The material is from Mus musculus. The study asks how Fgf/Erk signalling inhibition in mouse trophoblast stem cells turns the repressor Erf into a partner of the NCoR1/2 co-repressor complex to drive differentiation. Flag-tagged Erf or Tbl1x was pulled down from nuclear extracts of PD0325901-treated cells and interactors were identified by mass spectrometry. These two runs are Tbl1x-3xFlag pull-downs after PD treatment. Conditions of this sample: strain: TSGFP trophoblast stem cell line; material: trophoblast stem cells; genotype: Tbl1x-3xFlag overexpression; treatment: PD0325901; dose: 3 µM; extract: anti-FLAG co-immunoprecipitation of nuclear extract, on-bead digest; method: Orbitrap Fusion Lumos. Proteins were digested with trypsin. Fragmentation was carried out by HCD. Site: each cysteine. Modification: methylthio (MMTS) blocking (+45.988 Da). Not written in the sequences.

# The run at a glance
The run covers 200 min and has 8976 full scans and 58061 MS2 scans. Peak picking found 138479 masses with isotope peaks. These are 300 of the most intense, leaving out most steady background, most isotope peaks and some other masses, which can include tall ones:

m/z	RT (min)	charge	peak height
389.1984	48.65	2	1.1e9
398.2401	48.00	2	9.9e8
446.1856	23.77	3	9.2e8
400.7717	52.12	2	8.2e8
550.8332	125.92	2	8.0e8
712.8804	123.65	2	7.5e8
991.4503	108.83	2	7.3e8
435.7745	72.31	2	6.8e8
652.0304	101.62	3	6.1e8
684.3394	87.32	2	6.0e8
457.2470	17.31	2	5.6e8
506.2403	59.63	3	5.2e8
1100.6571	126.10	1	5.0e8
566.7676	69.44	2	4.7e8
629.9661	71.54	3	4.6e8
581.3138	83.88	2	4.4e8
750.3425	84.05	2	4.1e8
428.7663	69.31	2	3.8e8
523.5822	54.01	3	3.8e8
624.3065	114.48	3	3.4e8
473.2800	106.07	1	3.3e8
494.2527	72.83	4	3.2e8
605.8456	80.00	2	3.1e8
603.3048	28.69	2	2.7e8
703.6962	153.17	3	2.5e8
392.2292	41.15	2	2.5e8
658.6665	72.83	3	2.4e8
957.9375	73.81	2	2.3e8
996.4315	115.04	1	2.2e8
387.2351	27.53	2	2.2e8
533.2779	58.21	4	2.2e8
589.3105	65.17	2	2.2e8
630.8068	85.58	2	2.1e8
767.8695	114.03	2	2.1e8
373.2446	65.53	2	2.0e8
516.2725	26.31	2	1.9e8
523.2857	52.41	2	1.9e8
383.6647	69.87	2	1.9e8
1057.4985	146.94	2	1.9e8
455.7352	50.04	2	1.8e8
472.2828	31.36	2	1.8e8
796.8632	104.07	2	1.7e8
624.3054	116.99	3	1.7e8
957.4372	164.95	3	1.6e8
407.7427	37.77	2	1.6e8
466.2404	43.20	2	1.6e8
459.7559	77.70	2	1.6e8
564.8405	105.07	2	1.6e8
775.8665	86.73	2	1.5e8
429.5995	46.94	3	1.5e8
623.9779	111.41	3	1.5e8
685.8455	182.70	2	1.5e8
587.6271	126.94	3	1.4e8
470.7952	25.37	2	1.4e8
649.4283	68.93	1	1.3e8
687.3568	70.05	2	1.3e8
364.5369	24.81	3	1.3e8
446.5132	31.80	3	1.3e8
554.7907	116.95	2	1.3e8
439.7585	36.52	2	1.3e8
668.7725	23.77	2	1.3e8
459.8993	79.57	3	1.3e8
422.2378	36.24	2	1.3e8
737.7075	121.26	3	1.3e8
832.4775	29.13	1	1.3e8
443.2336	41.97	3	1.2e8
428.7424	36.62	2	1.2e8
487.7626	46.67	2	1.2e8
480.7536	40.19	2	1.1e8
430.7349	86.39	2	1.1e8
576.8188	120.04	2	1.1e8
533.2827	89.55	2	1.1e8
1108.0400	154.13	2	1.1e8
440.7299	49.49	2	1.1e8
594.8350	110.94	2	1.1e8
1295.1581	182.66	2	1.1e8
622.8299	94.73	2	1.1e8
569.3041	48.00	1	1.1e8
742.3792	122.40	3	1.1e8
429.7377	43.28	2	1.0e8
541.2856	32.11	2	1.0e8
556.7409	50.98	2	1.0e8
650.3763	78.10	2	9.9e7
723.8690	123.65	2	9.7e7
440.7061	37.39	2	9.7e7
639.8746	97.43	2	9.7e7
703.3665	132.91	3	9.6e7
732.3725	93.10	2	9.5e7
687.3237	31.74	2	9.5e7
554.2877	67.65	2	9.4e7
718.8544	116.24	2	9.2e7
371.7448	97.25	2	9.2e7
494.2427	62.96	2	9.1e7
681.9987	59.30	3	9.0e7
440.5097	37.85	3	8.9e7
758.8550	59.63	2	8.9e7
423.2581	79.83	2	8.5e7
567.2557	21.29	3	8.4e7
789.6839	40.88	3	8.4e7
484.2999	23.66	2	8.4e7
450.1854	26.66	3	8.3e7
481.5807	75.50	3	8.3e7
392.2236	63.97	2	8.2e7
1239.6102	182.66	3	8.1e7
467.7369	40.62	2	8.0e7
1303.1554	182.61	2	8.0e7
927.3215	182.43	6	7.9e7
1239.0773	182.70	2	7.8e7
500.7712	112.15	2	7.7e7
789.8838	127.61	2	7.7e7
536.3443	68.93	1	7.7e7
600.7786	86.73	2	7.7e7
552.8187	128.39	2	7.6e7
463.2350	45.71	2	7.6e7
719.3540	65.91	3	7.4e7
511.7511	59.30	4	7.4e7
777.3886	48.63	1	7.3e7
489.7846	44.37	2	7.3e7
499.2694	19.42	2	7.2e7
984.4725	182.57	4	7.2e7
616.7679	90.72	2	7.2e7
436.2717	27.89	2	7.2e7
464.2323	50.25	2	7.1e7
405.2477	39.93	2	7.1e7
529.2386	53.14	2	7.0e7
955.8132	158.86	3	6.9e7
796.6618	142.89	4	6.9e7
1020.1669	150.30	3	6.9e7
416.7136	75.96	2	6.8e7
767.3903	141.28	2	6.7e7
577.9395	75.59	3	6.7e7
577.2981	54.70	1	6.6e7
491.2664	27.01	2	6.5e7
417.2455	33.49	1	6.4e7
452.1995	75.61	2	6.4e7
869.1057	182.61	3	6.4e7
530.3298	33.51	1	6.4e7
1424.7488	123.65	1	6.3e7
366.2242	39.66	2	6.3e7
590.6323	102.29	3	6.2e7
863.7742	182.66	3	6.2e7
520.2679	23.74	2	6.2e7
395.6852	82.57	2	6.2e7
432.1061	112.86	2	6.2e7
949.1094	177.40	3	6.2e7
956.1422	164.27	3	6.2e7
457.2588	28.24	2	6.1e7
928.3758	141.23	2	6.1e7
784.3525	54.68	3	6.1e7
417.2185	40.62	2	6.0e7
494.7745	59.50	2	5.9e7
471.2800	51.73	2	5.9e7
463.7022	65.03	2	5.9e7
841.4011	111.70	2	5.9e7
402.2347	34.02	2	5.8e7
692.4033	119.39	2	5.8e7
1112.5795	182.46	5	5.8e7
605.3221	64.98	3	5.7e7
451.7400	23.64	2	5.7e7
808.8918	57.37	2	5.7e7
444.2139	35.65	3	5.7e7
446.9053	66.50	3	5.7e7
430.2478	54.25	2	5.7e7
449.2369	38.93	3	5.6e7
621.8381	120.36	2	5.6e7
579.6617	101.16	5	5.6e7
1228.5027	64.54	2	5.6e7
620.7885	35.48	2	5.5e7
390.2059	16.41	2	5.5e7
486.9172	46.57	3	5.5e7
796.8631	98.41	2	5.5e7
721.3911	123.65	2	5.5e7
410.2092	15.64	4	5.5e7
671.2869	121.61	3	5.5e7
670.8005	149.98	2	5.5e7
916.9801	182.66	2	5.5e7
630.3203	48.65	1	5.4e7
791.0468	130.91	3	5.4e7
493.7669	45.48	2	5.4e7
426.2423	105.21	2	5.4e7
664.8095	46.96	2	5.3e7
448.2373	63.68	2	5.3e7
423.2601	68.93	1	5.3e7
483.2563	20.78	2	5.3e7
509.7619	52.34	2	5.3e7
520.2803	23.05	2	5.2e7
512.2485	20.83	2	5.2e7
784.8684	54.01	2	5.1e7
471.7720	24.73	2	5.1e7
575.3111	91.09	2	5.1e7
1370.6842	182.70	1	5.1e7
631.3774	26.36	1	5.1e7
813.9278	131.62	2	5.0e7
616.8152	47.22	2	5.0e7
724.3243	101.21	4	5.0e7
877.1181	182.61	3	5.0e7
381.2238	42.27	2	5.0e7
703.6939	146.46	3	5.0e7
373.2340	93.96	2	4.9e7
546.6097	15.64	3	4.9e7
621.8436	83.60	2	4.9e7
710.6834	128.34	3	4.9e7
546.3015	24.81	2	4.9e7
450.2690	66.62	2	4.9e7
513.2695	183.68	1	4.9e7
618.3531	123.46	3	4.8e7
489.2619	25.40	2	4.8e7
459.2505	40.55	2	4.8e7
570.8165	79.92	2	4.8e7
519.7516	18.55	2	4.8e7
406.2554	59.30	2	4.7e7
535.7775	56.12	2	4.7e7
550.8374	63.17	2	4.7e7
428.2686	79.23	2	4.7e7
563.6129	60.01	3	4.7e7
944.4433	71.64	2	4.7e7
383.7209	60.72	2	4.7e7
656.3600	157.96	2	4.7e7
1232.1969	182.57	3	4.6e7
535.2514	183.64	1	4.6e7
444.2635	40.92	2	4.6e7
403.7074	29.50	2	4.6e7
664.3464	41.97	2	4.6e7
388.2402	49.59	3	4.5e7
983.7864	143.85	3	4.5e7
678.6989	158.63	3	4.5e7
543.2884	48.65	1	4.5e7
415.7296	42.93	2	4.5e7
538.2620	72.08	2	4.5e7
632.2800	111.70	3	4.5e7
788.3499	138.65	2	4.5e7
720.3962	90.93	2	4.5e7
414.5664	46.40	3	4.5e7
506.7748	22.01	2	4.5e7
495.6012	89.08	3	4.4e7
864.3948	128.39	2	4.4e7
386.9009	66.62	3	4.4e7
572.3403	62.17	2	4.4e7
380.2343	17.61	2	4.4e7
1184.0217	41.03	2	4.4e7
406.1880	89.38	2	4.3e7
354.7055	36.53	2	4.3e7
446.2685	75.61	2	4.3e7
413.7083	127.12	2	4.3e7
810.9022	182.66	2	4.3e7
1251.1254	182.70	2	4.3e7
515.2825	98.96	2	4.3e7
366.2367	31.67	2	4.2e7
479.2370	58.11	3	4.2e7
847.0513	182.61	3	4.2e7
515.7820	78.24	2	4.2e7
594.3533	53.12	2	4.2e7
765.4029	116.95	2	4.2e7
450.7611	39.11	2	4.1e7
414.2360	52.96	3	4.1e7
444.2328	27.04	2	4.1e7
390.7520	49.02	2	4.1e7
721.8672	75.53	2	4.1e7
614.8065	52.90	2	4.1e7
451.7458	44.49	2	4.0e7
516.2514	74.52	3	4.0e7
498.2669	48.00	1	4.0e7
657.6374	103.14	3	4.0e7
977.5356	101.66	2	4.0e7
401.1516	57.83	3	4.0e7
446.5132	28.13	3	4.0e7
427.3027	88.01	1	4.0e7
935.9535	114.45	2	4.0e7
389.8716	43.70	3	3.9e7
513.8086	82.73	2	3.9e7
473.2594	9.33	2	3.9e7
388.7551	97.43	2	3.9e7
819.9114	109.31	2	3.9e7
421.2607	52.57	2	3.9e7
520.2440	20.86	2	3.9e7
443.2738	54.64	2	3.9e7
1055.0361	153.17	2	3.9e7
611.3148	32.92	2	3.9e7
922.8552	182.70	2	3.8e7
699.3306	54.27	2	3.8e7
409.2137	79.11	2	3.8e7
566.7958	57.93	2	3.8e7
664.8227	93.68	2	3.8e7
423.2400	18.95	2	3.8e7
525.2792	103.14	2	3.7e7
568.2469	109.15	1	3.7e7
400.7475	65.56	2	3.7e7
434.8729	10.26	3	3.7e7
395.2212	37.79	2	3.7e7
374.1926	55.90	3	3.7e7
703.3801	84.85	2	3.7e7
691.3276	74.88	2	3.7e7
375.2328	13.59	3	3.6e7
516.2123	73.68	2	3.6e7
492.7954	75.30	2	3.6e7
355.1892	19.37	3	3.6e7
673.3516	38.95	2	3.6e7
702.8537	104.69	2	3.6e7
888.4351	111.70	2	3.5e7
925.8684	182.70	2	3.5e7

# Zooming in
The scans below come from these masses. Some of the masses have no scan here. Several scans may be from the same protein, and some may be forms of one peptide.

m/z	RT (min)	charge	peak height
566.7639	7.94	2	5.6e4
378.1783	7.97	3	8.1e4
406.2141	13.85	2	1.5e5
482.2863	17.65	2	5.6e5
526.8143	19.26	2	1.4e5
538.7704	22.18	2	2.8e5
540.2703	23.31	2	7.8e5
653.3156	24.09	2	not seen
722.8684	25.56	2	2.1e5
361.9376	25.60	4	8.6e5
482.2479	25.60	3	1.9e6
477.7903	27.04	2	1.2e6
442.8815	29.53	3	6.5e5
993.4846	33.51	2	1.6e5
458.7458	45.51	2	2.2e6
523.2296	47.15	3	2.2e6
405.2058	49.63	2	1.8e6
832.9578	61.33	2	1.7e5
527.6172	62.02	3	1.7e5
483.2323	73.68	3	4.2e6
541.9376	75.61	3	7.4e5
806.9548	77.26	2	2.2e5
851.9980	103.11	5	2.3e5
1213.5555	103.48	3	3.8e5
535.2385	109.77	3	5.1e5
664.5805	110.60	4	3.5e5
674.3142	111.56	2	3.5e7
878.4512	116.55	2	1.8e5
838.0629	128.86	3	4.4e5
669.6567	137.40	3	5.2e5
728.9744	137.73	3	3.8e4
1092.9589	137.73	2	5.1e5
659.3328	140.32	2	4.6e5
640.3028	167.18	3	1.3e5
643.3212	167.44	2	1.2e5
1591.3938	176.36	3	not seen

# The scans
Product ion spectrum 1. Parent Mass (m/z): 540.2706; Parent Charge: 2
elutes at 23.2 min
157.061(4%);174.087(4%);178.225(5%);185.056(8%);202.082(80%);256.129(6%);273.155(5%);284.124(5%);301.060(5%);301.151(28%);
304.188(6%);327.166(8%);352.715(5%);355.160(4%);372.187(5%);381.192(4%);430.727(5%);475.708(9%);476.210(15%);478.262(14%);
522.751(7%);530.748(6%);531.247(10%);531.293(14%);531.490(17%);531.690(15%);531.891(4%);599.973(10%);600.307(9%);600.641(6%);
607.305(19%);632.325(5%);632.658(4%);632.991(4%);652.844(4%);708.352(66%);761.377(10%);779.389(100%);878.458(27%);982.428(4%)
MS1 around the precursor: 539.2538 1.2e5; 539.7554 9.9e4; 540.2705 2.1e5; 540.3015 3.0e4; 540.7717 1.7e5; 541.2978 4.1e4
Candidates, best first:
- SNVATETTTR | secure, 99%
What each peak is: 174.087 -> a2 | 185.056 -> b2-17 | 202.082 -> b2 | 273.155 -> a3 | 284.124 -> b3-17 | 301.151 -> b3 | 355.160 -> b4-17 | 372.187 -> b4 | 381.192 -> y7-18^2+ | 430.727 -> y8-18^2+ | 478.262 -> y4 | 607.305 -> y5 | 708.352 -> y6 | 761.377 -> y7-18 | 779.389 -> y7 | 878.458 -> y8

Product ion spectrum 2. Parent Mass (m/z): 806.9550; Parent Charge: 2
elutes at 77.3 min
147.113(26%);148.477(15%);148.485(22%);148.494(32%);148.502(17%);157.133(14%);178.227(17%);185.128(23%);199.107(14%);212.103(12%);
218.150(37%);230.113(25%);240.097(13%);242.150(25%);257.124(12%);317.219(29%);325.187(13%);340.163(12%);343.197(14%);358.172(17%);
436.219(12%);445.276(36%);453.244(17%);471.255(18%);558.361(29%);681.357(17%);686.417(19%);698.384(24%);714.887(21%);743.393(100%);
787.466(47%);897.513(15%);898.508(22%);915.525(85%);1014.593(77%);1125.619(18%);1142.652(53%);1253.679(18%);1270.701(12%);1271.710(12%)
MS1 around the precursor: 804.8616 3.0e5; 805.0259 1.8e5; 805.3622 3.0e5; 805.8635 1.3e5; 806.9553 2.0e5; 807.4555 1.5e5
Candidates, best first:
- LAGTQQVQTQIQVAK | secure, 99%
What each peak is: 147.113 -> y1 | 157.133 -> a2 | 185.128 -> b2 | 212.103 -> internal-TQ-18 | 218.150 -> y2 | 230.113 -> internal-TQ | 242.150 -> b3 | 257.124 -> internal-QQ | 317.219 -> y3 | 325.187 -> b4-18 | 340.163 -> internal-TQQ-18 | 343.197 -> b4 | 358.172 -> internal-TQQ | 445.276 -> y4 | 453.244 -> b5-18 | 471.255 -> b5 | 558.361 -> y5 | 681.357 -> b7-17 | 686.417 -> y6 | 698.384 -> b7 | 714.887 -> y13^2+ | 787.466 -> y7 | 897.513 -> y8-18 | 915.525 -> y8 | 1014.593 -> y9 | 1125.619 -> y10-17 | 1142.652 -> y10 | 1253.679 -> y11-17 | 1270.701 -> y11 | 1271.710 -> y11 13C

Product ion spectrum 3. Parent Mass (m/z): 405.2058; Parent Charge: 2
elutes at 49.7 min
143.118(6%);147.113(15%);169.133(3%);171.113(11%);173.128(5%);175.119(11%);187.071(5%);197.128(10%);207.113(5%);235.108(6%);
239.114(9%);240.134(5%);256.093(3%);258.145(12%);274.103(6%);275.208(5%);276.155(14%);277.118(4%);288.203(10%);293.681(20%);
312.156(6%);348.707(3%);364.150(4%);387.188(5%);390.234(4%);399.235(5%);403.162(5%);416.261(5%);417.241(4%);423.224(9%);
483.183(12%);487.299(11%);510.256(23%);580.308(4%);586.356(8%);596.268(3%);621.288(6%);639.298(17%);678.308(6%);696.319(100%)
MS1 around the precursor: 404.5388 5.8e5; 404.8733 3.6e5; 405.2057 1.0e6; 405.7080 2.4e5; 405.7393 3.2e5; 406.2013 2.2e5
Candidates, best first:
- LGESFEK | secure, 99%
What each peak is: 143.118 -> a2 | 147.113 -> y1 | 171.113 -> b2 | 187.071 -> internal-GE | 207.113 -> internal-SF-28 | 235.108 -> internal-SF | 256.093 -> internal-GES-18 | 258.145 -> y2-18 | 274.103 -> internal-GES | 276.155 -> y2 | 277.118 -> internal-FE | 364.150 -> internal-ESF | 387.188 -> b4 | 423.224 -> y3 | 510.256 -> y4 | 621.288 -> y5-18 | 639.298 -> y5 | 678.308 -> y6-18 | 696.319 -> y6

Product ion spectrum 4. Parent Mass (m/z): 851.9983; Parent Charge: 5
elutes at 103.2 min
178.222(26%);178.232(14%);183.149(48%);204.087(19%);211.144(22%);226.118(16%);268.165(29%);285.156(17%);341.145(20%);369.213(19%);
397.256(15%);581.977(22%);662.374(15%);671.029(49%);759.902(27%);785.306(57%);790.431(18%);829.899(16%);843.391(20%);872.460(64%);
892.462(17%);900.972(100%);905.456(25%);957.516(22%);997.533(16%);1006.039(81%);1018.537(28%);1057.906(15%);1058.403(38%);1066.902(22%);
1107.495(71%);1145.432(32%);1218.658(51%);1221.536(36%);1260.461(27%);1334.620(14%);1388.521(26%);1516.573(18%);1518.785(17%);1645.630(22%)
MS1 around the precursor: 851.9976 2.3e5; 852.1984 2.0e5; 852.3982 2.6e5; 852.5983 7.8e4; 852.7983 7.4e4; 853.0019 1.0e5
Candidates, best first:
- GATEEEQQDSGSEPRGDEDDIPLGPQSNVSLLDQHQHLK | probable, 90%
What each peak is: 183.149 -> internal-IP-28 | 211.144 -> internal-IP | 226.118 -> internal-PQ | 268.165 -> internal-PLG | 341.145 -> b4-18 | 397.256 -> y3 | 581.977 -> y15^3+ | 662.374 -> y5 | 671.029 -> y18^3+ | 759.902 -> y13^2+ | 790.431 -> y6 | 872.460 -> y15^2+ | 892.462 -> y16-17^2+ | 900.972 -> y16^2+ | 905.456 -> y7 | 957.516 -> y17^2+ | 997.533 -> y18-17^2+ | 1006.039 -> y18^2+ | 1018.537 -> y8 | 1057.906 -> b20-18^2+ | 1066.902 -> b20^2+ | 1218.658 -> y10

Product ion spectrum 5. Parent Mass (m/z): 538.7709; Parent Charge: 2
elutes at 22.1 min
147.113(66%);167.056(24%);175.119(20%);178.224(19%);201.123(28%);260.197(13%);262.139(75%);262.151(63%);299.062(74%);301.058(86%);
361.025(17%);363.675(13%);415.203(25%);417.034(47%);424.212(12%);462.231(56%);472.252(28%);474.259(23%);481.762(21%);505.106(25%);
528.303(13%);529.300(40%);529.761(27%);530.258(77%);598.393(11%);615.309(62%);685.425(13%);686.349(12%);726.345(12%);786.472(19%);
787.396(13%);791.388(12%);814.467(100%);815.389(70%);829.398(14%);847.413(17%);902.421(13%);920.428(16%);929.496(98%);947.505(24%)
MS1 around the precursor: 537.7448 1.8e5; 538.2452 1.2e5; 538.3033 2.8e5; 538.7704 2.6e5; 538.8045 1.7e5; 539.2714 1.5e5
Candidates, best first:
- RELTDAESR | secure, 99%
What each peak is: 175.119 -> y1 | 262.151 -> y2 | 462.231 -> y4 | 529.761 -> parent-18^2+ | 530.258 -> parent-17^2+ | 615.309 -> b5 | 686.349 -> b6 | 787.396 -> a7 | 791.388 -> y7 | 815.389 -> b7 | 902.421 -> b8 | 920.428 -> y8

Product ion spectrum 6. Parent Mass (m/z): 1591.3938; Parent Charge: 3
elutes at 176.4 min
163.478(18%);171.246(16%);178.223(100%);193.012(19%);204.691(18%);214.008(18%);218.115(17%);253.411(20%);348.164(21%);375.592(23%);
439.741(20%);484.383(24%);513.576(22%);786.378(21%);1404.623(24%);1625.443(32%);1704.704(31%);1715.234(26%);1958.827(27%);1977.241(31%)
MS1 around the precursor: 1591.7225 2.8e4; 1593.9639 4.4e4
Candidates, best first: unidentified

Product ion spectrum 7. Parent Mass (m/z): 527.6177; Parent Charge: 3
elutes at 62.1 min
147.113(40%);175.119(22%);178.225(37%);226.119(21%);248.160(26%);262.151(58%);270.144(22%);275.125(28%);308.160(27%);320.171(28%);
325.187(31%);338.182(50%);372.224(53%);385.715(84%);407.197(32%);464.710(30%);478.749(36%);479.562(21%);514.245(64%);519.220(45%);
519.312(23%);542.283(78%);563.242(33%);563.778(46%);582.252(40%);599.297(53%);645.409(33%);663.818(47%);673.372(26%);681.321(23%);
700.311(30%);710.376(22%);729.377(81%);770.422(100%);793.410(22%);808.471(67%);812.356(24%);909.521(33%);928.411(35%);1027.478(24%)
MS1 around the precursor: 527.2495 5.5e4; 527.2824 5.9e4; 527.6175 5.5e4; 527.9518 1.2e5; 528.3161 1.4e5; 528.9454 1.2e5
Candidates, best first:
- HHGPIPATPGMLPQK | secure, 99%
What each peak is: 147.113 -> y1 | 270.144 -> internal-PAT | 275.125 -> b2 | 320.171 -> b6^2+ | 372.224 -> y3 | 385.715 -> y7^2+ | 542.283 -> b5 | 673.372 -> y6 | 710.376 -> b7 | 770.422 -> y7 | 793.410 -> b8-18

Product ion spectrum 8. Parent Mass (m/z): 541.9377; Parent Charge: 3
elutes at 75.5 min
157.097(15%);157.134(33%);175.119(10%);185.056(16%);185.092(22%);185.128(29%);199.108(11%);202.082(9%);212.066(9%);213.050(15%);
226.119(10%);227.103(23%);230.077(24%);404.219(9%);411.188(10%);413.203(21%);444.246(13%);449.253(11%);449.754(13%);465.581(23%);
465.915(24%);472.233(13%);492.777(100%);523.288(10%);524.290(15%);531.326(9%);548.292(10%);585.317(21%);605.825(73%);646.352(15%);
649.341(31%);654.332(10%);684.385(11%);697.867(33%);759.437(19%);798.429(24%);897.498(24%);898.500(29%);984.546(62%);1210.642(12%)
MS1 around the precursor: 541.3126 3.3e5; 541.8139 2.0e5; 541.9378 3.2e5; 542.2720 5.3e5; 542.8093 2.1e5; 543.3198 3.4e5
Candidates, best first:
- DNPSPEPQLDDIKR | secure, 99%
What each peak is: 157.097 -> internal-PS-28 | 175.119 -> y1 | 185.092 -> internal-PS | 199.108 -> internal-PE-28 | 202.082 -> a2 | 212.066 -> b2-18 | 213.050 -> b2-17 | 226.119 -> internal-PQ | 227.103 -> internal-PE | 230.077 -> b2 | 411.188 -> internal-PSPE | 444.246 -> y7^2+ | 465.581 -> y12^3+ | 465.915 -> y12^3+ 13C | 492.777 -> y8^2+ | 531.326 -> y4 | 548.292 -> y9-18^2+ | 605.825 -> y10^2+ | 646.352 -> y5 | 649.341 -> y11^2+ | 697.867 -> y12^2+ | 759.437 -> y6 | 984.546 -> y8 | 1210.642 -> y10
Probable co-eluting peptide: AIVNVIGMHK/2 at m/z 541.31, with 185.128 -> b2 | 472.233 -> y4 | 585.317 -> y5 | 684.385 -> y6 | 798.429 -> y7 | 897.498 -> y8

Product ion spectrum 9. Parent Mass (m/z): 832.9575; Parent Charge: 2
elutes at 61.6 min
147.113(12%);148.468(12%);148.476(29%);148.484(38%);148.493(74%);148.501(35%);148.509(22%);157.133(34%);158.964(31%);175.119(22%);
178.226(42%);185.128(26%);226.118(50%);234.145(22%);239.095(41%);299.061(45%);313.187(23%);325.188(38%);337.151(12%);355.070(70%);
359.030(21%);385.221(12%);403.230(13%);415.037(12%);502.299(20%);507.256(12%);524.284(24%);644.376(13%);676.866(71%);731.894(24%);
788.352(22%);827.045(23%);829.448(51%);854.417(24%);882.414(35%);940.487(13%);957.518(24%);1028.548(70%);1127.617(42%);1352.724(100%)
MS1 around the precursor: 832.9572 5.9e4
Candidates, best first:
- AIQPQVAQGQAAVQQK | secure, 99%
What each peak is: 147.113 -> y1 | 157.133 -> a2 | 185.128 -> b2 | 313.187 -> b3 | 325.188 -> internal-PQV | 385.221 -> y3-18 | 403.230 -> y3 | 502.299 -> y4 | 524.284 -> internal-PQVAQ | 644.376 -> y6 | 676.866 -> y13^2+ | 829.448 -> y8 | 940.487 -> y9-17 | 957.518 -> y9 | 1028.548 -> y10 | 1127.617 -> y11 | 1352.724 -> y13

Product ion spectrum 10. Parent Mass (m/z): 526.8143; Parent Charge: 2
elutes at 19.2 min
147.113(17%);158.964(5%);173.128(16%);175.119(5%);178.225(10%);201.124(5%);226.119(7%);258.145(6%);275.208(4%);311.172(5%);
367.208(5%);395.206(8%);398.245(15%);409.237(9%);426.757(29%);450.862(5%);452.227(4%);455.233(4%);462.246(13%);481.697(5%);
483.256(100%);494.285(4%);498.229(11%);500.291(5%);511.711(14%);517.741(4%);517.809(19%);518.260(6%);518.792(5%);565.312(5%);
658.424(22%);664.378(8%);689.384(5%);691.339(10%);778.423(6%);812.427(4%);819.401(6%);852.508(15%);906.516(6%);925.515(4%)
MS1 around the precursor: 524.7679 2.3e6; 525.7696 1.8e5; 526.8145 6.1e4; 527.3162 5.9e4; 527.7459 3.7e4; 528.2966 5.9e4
Candidates, best first:
- SLGHGLVNKK | secure, 99%
What each peak is: 147.113 -> y1 | 173.128 -> a2 | 201.124 -> b2 | 258.145 -> b3 | 275.208 -> y2 | 367.208 -> a4 | 395.206 -> b4 | 398.245 -> y7^2+ | 426.757 -> y8^2+ | 452.227 -> b5 | 517.809 -> parent-18^2+ | 565.312 -> b6 | 658.424 -> y6 | 664.378 -> b7 | 778.423 -> b8 | 852.508 -> y8 | 906.516 -> b9

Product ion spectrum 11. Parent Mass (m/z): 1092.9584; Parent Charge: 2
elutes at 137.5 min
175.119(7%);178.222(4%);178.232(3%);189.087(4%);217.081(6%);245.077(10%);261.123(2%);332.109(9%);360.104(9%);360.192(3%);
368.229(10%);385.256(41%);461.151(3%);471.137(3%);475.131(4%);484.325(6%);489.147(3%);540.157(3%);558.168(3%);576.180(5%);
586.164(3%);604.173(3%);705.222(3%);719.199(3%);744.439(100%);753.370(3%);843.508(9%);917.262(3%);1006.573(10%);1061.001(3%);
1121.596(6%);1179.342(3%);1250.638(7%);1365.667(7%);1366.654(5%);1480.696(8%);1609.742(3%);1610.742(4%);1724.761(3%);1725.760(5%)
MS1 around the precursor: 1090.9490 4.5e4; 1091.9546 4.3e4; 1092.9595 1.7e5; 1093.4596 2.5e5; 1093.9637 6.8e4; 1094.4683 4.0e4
Candidates, best first:
- SEDEDEDDEDYVPYVPLR | secure, 99%
What each peak is: 175.119 -> y1 | 189.087 -> a2 | 217.081 -> b2 | 245.077 -> internal-ED | 261.123 -> internal-PY | 332.109 -> b3 | 360.104 -> internal-DED | 360.192 -> internal-YVP | 368.229 -> y3-17 | 385.256 -> y3 | 461.151 -> b4 | 475.131 -> internal-DEDD | 484.325 -> y4 | 489.147 -> internal-EDED | 558.168 -> b5-18 | 576.180 -> b5 | 705.222 -> b6 | 744.439 -> y6 | 843.508 -> y7 | 917.262 -> b8-18 | 1006.573 -> y8 | 1121.596 -> y9 | 1179.342 -> b10 | 1250.638 -> y10 | 1365.667 -> y11 | 1480.696 -> y12 | 1609.742 -> y13 | 1610.742 -> y13 13C | 1724.761 -> y14 | 1725.760 -> y14 13C

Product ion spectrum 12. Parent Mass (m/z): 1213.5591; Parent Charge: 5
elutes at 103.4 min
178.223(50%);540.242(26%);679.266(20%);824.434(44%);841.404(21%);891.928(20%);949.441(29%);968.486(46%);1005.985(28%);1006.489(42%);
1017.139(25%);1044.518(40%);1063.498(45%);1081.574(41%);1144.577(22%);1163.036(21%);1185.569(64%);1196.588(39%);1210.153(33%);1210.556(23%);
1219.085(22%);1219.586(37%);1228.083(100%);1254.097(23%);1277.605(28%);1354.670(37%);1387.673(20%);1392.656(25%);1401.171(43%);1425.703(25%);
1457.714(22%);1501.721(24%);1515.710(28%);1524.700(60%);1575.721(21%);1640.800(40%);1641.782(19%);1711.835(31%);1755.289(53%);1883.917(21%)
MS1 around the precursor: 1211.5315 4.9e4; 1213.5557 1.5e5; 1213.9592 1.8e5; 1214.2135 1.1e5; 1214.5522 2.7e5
Candidates, best first: no peptide assigned

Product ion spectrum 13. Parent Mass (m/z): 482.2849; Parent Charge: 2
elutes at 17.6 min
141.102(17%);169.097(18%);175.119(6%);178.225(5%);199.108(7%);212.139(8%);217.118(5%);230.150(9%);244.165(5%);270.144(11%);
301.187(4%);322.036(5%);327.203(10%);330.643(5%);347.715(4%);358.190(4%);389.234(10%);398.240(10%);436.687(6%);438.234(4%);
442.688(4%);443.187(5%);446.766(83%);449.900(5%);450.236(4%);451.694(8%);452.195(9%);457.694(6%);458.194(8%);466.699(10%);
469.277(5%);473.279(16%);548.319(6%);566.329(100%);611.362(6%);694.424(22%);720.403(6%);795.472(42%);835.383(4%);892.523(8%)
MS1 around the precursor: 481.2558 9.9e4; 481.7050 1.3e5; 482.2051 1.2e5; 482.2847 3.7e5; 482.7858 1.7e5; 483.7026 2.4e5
Candidates, best first:
- APTKPPAGPK | secure, 99%
What each peak is: 141.102 -> a2 | 169.097 -> b2 | 199.108 -> internal-PT | 212.139 -> internal-TK-18 | 230.150 -> internal-TK | 244.165 -> y2 | 270.144 -> b3 | 301.187 -> y3 | 327.203 -> internal-PTK | 347.715 -> y7^2+ | 389.234 -> y8-18^2+ | 398.240 -> b4 | 446.766 -> y9^2+ | 469.277 -> y5 | 473.279 -> parent-18^2+ | 566.329 -> y6 | 694.424 -> y7 | 720.403 -> b8 | 795.472 -> y8 | 892.523 -> y9

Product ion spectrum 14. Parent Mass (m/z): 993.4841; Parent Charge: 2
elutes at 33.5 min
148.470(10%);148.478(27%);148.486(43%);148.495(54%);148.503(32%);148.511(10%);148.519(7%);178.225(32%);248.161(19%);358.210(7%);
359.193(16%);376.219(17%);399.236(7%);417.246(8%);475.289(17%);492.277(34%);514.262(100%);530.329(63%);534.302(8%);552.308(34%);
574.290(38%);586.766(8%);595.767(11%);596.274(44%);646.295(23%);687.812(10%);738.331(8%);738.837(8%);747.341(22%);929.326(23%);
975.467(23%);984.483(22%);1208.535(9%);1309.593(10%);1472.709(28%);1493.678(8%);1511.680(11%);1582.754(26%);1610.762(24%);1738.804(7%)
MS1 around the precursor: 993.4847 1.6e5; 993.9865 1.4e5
Candidates, best first:
- RLEN(deam)GSSSSSTTTTTVQTK | probable, 90%
What each peak is: 248.161 -> y2 | 358.210 -> y3-18 | 359.193 -> y3-17 | 376.219 -> y3 | 399.236 -> b3 | 475.289 -> y4 | 514.262 -> b4 | 595.767 -> b12-18^2+ | 646.295 -> b13-18^2+ | 747.341 -> b15-18^2+ | 984.483 -> parent-18^2+ | 1208.535 -> b12 | 1309.593 -> b13 | 1472.709 -> y15 | 1493.678 -> b15-18 | 1511.680 -> b15 | 1582.754 -> a16 | 1610.762 -> b16 | 1738.804 -> b17

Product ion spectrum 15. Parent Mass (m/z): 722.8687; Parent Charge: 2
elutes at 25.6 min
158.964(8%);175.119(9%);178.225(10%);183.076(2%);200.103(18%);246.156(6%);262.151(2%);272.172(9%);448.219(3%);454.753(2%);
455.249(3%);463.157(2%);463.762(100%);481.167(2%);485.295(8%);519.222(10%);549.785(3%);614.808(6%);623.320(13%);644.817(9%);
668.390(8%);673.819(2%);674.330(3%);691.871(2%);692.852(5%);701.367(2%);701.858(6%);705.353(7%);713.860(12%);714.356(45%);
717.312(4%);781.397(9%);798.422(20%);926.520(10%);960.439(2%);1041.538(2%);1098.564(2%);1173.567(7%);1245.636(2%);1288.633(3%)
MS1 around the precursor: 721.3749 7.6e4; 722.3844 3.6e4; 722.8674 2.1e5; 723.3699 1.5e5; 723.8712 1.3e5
Candidates, best first:
- AQFGDKPSEGRPR | secure, 99%
What each peak is: 175.119 -> y1 | 183.076 -> b2-17 | 200.103 -> b2 | 272.172 -> y2 | 448.219 -> internal-FGDK | 454.753 -> y8-18^2+ | 455.249 -> y8-17^2+ | 463.762 -> y8^2+ | 485.295 -> y4 | 519.222 -> b5 | 549.785 -> y10^2+ | 614.808 -> y11-17^2+ | 623.320 -> y11^2+ | 701.367 -> y6 | 713.860 -> parent-18^2+ | 714.356 -> parent-17^2+ | 781.397 -> y7-17 | 798.422 -> y7 | 926.520 -> y8 | 960.439 -> b9 | 1041.538 -> y9 | 1098.564 -> y10 | 1173.567 -> b11 | 1245.636 -> y11

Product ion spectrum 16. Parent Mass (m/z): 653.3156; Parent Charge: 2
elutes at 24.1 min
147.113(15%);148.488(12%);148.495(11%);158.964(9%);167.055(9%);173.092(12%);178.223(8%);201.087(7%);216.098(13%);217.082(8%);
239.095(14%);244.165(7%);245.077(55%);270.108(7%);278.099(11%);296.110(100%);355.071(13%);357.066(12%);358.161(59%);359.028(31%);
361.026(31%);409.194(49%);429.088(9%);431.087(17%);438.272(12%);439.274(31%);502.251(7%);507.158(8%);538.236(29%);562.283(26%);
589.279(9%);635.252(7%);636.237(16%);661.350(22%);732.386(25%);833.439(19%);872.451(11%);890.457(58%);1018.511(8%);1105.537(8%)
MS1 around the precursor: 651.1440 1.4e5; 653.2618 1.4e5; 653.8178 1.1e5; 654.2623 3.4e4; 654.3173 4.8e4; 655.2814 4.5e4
Candidates, best first:
- EASQGTAVSSSGPK | secure, 99%
What each peak is: 147.113 -> y1 | 173.092 -> a2 | 201.087 -> b2 | 244.165 -> y2 | 270.108 -> b3-18 | 562.283 -> y6 | 661.350 -> y7 | 732.386 -> y8 | 833.439 -> y9 | 872.451 -> y10-18 | 890.457 -> y10 | 1018.511 -> y11 | 1105.537 -> y12

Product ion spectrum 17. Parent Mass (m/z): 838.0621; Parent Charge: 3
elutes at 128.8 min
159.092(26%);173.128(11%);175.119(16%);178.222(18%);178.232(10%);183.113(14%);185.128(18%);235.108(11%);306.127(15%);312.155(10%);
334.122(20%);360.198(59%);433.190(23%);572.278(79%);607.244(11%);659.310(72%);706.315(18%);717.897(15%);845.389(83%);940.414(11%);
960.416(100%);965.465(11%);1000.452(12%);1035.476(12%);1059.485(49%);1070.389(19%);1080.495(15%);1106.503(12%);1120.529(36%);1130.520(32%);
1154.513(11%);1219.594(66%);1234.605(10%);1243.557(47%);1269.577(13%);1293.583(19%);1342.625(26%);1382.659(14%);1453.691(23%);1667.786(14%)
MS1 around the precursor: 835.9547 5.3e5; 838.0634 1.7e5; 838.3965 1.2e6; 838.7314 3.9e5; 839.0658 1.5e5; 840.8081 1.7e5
Candidates, best first:
- LATDLPGHADEVYAVDWSPDGQR | secure, 99%
What each peak is: 159.092 -> Imm-W | 175.119 -> y1 | 185.128 -> b2 | 235.108 -> internal-YA | 360.198 -> y3 | 572.278 -> y5 | 607.244 -> internal-PGHADE | 659.310 -> y6 | 845.389 -> y7 | 960.416 -> y8 | 1059.485 -> y9 | 1120.529 -> b11 | 1130.520 -> y10 | 1219.594 -> b12 | 1293.583 -> y11 | 1382.659 -> b13 | 1453.691 -> b14 | 1667.786 -> b16

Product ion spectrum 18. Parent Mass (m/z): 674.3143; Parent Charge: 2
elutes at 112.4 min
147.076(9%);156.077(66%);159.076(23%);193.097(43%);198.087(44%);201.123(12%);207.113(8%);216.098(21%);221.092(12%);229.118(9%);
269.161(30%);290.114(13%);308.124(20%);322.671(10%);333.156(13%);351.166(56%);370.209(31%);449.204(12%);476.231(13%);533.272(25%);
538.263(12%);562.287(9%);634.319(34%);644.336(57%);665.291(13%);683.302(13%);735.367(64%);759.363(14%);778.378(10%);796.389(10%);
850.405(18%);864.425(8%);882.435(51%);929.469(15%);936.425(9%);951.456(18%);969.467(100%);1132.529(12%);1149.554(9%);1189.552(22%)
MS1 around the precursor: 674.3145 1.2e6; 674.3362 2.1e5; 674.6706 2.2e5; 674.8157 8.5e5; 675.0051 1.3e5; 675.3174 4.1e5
Candidates, best first: unknown

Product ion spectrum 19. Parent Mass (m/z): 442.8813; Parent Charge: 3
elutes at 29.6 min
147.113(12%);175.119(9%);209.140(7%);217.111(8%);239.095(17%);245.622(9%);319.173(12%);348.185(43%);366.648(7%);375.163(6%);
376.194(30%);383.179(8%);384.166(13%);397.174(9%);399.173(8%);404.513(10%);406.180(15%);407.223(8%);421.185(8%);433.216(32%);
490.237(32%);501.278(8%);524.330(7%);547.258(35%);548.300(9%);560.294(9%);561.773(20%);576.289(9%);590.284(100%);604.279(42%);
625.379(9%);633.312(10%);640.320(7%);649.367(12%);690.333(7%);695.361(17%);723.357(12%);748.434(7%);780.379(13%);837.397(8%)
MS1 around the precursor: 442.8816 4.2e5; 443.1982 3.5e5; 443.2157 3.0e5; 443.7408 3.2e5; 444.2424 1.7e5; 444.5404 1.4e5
Candidates, best first: unknown

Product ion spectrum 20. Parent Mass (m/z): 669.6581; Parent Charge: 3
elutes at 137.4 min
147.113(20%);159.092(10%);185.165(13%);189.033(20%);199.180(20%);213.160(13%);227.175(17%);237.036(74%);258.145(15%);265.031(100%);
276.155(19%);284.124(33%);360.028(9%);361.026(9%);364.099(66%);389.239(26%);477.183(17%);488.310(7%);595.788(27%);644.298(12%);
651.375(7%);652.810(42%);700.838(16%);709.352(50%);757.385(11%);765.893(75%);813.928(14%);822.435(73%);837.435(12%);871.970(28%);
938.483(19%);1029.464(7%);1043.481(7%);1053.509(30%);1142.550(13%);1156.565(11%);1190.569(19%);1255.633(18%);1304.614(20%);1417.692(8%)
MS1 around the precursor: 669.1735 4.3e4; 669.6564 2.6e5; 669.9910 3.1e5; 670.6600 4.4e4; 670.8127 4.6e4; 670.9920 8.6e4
Candidates, best first:
- DCVLIINHDTGEYVLEK | secure, 99%
What each peak is: 147.113 -> y1 | 185.165 -> internal-VL-28 | 199.180 -> internal-LI-28 | 213.160 -> internal-VL | 227.175 -> internal-LI | 237.036 -> a2 | 258.145 -> y2-18 | 265.031 -> b2 | 276.155 -> y2 | 364.099 -> b3 | 389.239 -> y3 | 477.183 -> b4 | 488.310 -> y4 | 595.788 -> y10^2+ | 644.298 -> y11-17^2+ | 651.375 -> y5 | 652.810 -> y11^2+ | 700.838 -> y12-17^2+ | 709.352 -> y12^2+ | 757.385 -> y13-17^2+ | 765.893 -> y13^2+ | 813.928 -> y14-17^2+ | 822.435 -> y14^2+ | 837.435 -> y7 | 871.970 -> y15^2+ | 938.483 -> y8 | 1053.509 -> y9 | 1190.569 -> y10 | 1304.614 -> y11 | 1417.692 -> y12

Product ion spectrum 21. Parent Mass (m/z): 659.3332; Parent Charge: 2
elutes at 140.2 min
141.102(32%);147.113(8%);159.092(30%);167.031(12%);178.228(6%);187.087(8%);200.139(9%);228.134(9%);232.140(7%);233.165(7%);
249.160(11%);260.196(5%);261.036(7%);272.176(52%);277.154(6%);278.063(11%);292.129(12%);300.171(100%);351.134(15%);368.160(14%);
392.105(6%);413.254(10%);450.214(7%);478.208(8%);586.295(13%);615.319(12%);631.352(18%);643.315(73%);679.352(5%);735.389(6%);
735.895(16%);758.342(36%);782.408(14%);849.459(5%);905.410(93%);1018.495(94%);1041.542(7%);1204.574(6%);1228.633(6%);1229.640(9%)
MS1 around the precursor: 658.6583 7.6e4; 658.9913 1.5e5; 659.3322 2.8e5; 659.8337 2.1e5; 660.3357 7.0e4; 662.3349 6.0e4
Candidates, best first:
- IWIFDGPAGEGR | secure, 99%
What each peak is: 159.092 -> Imm-W | 232.140 -> y2 | 272.176 -> a2 | 300.171 -> b2 | 413.254 -> b3 | 586.295 -> y6 | 643.315 -> y7 | 758.342 -> y8 | 905.410 -> y9 | 1018.495 -> y10 | 1204.574 -> y11

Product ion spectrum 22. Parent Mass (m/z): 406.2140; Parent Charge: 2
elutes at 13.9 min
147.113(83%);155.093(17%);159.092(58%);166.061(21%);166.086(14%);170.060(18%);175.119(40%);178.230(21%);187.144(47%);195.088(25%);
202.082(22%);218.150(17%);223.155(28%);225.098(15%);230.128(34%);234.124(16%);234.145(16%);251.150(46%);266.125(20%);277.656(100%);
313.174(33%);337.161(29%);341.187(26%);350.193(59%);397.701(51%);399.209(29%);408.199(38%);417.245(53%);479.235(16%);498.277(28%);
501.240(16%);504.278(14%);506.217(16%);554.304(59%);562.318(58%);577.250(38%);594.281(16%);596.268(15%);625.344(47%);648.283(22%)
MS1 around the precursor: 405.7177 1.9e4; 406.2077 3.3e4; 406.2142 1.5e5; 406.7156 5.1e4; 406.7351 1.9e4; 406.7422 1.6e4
Candidates, best first:
- WAHGAAAK | secure, 99%
What each peak is: 147.113 -> y1 | 159.092 -> Imm-W | 195.088 -> internal-HG | 218.150 -> y2 | 230.128 -> a2 | 266.125 -> internal-AHG | 277.656 -> y6^2+ | 313.174 -> y7^2+ | 337.161 -> internal-AHGA | 397.701 -> parent-17^2+ | 417.245 -> y5 | 554.304 -> y6 | 594.281 -> b6 | 625.344 -> y7

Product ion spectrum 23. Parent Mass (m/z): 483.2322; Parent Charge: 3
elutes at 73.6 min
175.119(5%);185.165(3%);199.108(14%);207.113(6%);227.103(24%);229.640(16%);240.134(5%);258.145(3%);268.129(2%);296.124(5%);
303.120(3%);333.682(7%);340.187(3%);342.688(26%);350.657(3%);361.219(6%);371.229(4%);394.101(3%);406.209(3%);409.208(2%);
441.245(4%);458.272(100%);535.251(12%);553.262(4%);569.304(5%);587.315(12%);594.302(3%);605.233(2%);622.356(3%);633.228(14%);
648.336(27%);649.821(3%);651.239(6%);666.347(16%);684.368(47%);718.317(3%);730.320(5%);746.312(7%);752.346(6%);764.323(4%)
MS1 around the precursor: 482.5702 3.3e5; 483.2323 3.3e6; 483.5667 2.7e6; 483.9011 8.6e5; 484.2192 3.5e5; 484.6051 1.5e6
Candidates, best first: unknown

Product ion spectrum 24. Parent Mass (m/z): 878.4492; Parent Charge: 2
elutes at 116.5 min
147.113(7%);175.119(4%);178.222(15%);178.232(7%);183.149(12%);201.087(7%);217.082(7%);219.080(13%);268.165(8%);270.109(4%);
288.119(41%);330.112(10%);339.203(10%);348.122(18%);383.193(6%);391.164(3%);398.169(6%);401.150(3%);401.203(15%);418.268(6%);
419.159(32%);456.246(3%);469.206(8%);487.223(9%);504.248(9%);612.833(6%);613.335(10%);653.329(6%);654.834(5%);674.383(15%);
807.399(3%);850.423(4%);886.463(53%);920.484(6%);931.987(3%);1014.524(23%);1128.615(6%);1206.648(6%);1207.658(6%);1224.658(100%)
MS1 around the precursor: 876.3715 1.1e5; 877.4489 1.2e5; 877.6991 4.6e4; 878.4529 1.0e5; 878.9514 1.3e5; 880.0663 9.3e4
Candidates, best first:
- MSEALPLGAPDGGAALASK | secure, 99%
What each peak is: 147.113 -> y1 | 201.087 -> internal-EA | 217.082 -> internal-SE | 219.080 -> b2 | 268.165 -> internal-PLG | 270.109 -> internal-PDG | 288.119 -> internal-SEA | 330.112 -> b3-18 | 339.203 -> internal-PLGA | 348.122 -> b3 | 391.164 -> a4 | 398.169 -> internal-PDGGA | 401.150 -> b4-18 | 401.203 -> internal-SEAL | 418.268 -> y4 | 419.159 -> b4 | 469.206 -> internal-PDGGAA | 612.833 -> y14^2+ | 613.335 -> y14^2+ 13C | 674.383 -> y8 | 886.463 -> y10 | 1014.524 -> y12 | 1206.648 -> y14-18 | 1207.658 -> y14-18 13C | 1224.658 -> y14

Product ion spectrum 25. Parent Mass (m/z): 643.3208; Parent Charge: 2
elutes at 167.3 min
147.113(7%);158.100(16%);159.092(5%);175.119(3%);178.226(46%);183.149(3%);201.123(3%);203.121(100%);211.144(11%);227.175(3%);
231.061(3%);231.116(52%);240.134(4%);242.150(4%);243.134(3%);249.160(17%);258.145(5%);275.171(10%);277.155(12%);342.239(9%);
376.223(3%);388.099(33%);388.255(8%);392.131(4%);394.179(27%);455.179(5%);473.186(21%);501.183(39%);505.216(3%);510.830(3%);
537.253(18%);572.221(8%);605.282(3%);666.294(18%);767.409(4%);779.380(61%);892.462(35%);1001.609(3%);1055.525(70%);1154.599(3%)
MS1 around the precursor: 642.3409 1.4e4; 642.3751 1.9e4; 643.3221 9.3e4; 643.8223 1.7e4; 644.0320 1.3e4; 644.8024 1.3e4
Candidates, best first:
- MVYLLECLQK | secure, 99%
What each peak is: 147.113 -> y1 | 203.121 -> a2 | 227.175 -> internal-LL | 231.116 -> b2 | 242.150 -> internal-LQ | 243.134 -> internal-LE | 249.160 -> internal-YL-28 | 258.145 -> y2-17 | 275.171 -> y2 | 277.155 -> internal-YL | 376.223 -> internal-VYL | 388.255 -> y3 | 392.131 -> internal-LEC | 394.179 -> b3 | 505.216 -> internal-LLEC | 537.253 -> y4 | 666.294 -> y5 | 779.380 -> y6 | 892.462 -> y7 | 1055.525 -> y8 | 1154.599 -> y9

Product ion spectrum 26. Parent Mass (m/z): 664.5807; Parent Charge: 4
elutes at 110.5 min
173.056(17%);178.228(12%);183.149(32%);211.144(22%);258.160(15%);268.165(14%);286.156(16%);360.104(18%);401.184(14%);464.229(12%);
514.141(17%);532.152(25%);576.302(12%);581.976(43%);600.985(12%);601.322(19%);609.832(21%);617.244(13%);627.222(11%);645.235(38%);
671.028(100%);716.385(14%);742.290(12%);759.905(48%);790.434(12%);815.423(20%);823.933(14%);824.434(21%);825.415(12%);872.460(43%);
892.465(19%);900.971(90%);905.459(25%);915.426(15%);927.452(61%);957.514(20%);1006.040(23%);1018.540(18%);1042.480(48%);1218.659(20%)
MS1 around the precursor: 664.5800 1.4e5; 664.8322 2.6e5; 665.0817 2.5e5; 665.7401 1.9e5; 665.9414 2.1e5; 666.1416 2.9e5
Compared with scan 4, the neutral mass is about 1600.66 Da lighter. The peaks in common include that scan's y10, y13^2+, y15^2+, y15^3+, y16^2+, y17^2+, y18^2+ and y18^3+.
Candidates, best first:
- GDEDDIPLGPQSNVSLLDQHQHLK | secure, 99%
What each peak is: 173.056 -> b2 | 183.149 -> internal-IP-28 | 211.144 -> internal-IP | 268.165 -> internal-PLG | 360.104 -> internal-DED | 514.141 -> b5-18 | 532.152 -> b5 | 581.976 -> y15^3+ | 600.985 -> y16^3+ | 601.322 -> y10-17^2+ | 609.832 -> y10^2+ | 617.244 -> a6 | 627.222 -> b6-18 | 645.235 -> b6 | 671.028 -> y18^3+ | 716.385 -> y12^2+ | 742.290 -> b7 | 759.905 -> y13^2+ | 790.434 -> y6 | 815.423 -> y14-17^2+ | 823.933 -> y14^2+ | 824.434 -> y14^2+ 13C | 872.460 -> y15^2+ | 892.465 -> y16-17^2+ | 900.971 -> y16^2+ | 905.459 -> y7 | 957.514 -> y17^2+ | 1006.040 -> y18^2+ | 1018.540 -> y8 | 1218.659 -> y10

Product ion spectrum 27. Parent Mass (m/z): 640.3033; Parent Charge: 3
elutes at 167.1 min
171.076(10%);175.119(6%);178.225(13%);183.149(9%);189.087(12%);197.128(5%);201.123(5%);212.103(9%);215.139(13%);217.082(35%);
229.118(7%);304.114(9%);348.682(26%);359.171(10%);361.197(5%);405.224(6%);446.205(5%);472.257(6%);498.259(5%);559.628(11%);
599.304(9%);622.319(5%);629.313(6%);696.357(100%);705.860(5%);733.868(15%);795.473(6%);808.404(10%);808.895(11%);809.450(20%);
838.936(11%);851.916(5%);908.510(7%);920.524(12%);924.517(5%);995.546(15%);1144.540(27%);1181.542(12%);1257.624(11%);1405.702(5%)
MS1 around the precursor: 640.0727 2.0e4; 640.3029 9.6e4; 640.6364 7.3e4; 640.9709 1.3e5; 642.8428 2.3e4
Candidates, best first:
- TDSPNFLCSVLPTHWR | secure, 99%
What each peak is: 175.119 -> y1 | 189.087 -> a2 | 212.103 -> internal-PN | 217.082 -> b2 | 304.114 -> b3 | 348.682 -> y5^2+ | 359.171 -> internal-PNF | 361.197 -> y2 | 405.224 -> y6^2+ | 446.205 -> internal-SPNF | 472.257 -> internal-PNFL | 498.259 -> y3 | 599.304 -> y4 | 629.313 -> y10^2+ | 696.357 -> y5 | 808.404 -> y13^2+ | 851.916 -> y14^2+ | 908.510 -> y7 | 995.546 -> y8 | 1144.540 -> y9 | 1257.624 -> y10

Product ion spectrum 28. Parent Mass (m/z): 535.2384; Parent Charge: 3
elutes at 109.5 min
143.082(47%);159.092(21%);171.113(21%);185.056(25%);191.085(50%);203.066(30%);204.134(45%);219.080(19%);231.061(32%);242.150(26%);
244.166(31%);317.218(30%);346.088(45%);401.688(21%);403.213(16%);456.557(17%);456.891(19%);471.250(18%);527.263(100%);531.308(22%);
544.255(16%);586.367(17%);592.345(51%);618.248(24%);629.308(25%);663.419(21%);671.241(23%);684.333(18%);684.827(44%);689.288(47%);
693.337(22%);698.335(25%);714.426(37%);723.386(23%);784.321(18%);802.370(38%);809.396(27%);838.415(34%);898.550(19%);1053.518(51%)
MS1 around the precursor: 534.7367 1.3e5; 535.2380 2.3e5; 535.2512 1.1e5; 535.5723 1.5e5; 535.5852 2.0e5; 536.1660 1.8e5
Candidates, best first:
- QSDWDGIIACHQGK | probable, 90%
What each peak is: 159.092 -> Imm-W | 204.134 -> y2 | 401.688 -> y7^2+ | 544.255 -> y10^2+ | 618.248 -> y5 | 671.241 -> b6-18 | 689.288 -> y6 | 784.321 -> b7-18 | 802.370 -> y7
Probable co-eluting peptide: SMQGFPFYDKPMR/3 at m/z 535.25, with 219.080 -> b2 | 403.213 -> y3 | 531.308 -> y4 | 809.396 -> y6 | 1053.518 -> y8

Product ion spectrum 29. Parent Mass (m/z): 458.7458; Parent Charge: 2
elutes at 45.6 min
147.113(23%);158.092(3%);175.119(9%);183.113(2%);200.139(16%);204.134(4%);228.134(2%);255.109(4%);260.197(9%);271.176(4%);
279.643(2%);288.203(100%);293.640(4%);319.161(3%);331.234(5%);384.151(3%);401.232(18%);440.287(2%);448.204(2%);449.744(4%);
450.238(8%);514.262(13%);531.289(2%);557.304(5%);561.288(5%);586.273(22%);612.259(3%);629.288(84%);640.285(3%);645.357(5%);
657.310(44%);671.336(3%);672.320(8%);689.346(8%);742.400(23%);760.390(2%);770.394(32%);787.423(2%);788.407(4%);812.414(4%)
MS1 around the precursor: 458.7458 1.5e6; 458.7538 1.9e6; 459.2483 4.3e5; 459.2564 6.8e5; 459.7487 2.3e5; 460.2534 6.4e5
Candidates, best first:
- DRELDLR | probable, 85%
- other | outside chance, 15%
What each peak is: 158.092 -> y1-17 | 175.119 -> y1 | 255.109 -> b2-17 | 271.176 -> y2-17 | 288.203 -> y2 | 384.151 -> b3-17 | 401.232 -> y6^2+ | 449.744 -> parent-18^2+ | 450.238 -> parent-17^2+ | 514.262 -> b4 | 612.259 -> b5-17 | 629.288 -> b5 | 645.357 -> y5

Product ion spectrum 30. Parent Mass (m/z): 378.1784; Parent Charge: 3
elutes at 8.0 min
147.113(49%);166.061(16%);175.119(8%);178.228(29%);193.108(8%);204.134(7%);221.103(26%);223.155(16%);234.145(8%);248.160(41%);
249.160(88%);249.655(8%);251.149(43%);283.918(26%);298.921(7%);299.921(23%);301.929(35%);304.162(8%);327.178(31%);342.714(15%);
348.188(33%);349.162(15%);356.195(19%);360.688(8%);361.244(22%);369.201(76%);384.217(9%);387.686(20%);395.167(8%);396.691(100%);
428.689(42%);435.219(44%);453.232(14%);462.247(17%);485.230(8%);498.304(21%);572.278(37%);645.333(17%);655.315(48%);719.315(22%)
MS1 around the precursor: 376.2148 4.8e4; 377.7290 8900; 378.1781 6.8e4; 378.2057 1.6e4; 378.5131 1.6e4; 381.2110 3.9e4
Candidates, best first:
- YLHM(ox)HSGGSK | secure, 99%
What each peak is: 147.113 -> y1 | 234.145 -> y2 | 249.160 -> a2 | 348.188 -> y4 | 396.691 -> y8-64^2+ | 428.689 -> y8^2+ | 435.219 -> y5 | 453.232 -> y9-64^2+ | 485.230 -> y9^2+ | 572.278 -> y6 | 655.315 -> y7-64 | 719.315 -> y7

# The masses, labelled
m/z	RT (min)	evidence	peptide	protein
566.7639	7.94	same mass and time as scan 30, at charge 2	YLHM(ox)HSGGSK	Ccnt2
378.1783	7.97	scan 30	YLHM(ox)HSGGSK	Ccnt2
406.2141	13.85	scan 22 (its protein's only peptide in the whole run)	WAHGAAAK	Cbx4 (rests on one peptide)
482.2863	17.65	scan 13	APTKPPAGPK	Eaf1
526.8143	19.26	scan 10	SLGHGLVNKK	Wdr36
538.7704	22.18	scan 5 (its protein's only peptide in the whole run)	RELTDAESR	Tfeb (rests on one peptide)
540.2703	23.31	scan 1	SNVATETTTR	Smtn
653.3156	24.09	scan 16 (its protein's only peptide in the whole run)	EASQGTAVSSSGPK	Rsrp1 (rests on one peptide)
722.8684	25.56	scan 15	AQFGDKPSEGRPR	Polr2e
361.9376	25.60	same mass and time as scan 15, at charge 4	AQFGDKPSEGRPR	Polr2e
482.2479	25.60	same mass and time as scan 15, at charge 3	AQFGDKPSEGRPR	Polr2e
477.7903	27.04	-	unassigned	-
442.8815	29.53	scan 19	unassigned	-
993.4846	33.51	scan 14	RLEN(deam)GSSSSSTTTTTVQTK	Smtn
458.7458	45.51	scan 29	DRELDLR	-
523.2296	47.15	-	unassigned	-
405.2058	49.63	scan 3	LGESFEK	Eaf1 (or a close relative)
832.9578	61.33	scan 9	AIQPQVAQGQAAVQQK	Ep400
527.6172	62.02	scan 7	HHGPIPATPGMLPQK	Ccnt2
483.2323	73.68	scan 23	unassigned	-
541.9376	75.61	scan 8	DNPSPEPQLDDIKR	Eaf1
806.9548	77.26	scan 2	LAGTQQVQTQIQVAK	Ep400
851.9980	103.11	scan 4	GATEEEQQDSGSEPRGDEDDIPLGPQSNVSLLDQHQHLK	Ddx41
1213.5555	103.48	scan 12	unassigned	-
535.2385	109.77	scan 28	QSDWDGIIACHQGK	Wdr36
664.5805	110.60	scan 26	GDEDDIPLGPQSNVSLLDQHQHLK	Ddx41
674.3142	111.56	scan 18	unassigned	-
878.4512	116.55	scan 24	MSEALPLGAPDGGAALASK	a variant or close relative of Runx1
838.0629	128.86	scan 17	LATDLPGHADEVYAVDWSPDGQR	Nle1
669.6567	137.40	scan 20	DCVLIINHDTGEYVLEK	Eaf1
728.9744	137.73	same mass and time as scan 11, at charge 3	SEDEDEDDEDYVPYVPLR	Ddx41
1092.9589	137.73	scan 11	SEDEDEDDEDYVPYVPLR	Ddx41
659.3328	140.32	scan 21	IWIFDGPAGEGR	Wdr36
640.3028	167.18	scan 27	TDSPNFLCSVLPTHWR	Runx1
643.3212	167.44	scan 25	MVYLLECLQK	Ddx41
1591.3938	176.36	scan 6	unassigned	-

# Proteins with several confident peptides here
- Scans 1 and 14: 2 peptides of Smoothelin (Smtn, Q921U8). These scans cover residues 641-650 and 692-710 of its 923 residues.
- Scans 2 and 9: 2 peptides of E1A-binding protein p400 (Ep400, Q8CHI8). These scans cover residues 2892-2907 and 2945-2959 of its 3072 residues.
- Scans 3, 8, 13 and 20: 4 peptides of ELL-associated factor 1 (Eaf1, Q9D4C5). These scans cover residues 18-24, 85-101, 147-156 and 162-175 of its 268 residues. 1 of the peptides could also come from a close relative.
- Scans 4, 11, 25 and 26: 4 peptides of Probable ATP-dependent RNA helicase DDX41 (Ddx41, Q91VN6). These scans cover residues 23-40, 57-95 and 421-430 of its 622 residues.
- Scans 7 and 30: 2 peptides of Cyclin-T2 (Ccnt2, Q7TQK0). These scans cover residues 416-430 and 574-583 of its 723 residues.
- Scans 10, 21 and 28: 3 peptides of WD repeat domain 36 (Wdr36, Q3TAQ9). These scans cover residues 306-317, 364-373 and 401-414 of its 899 residues.
- Scans 24 and 27: 2 peptides of Runt-related transcription factor 1 (Runx1, Q03347) or of its close relatives.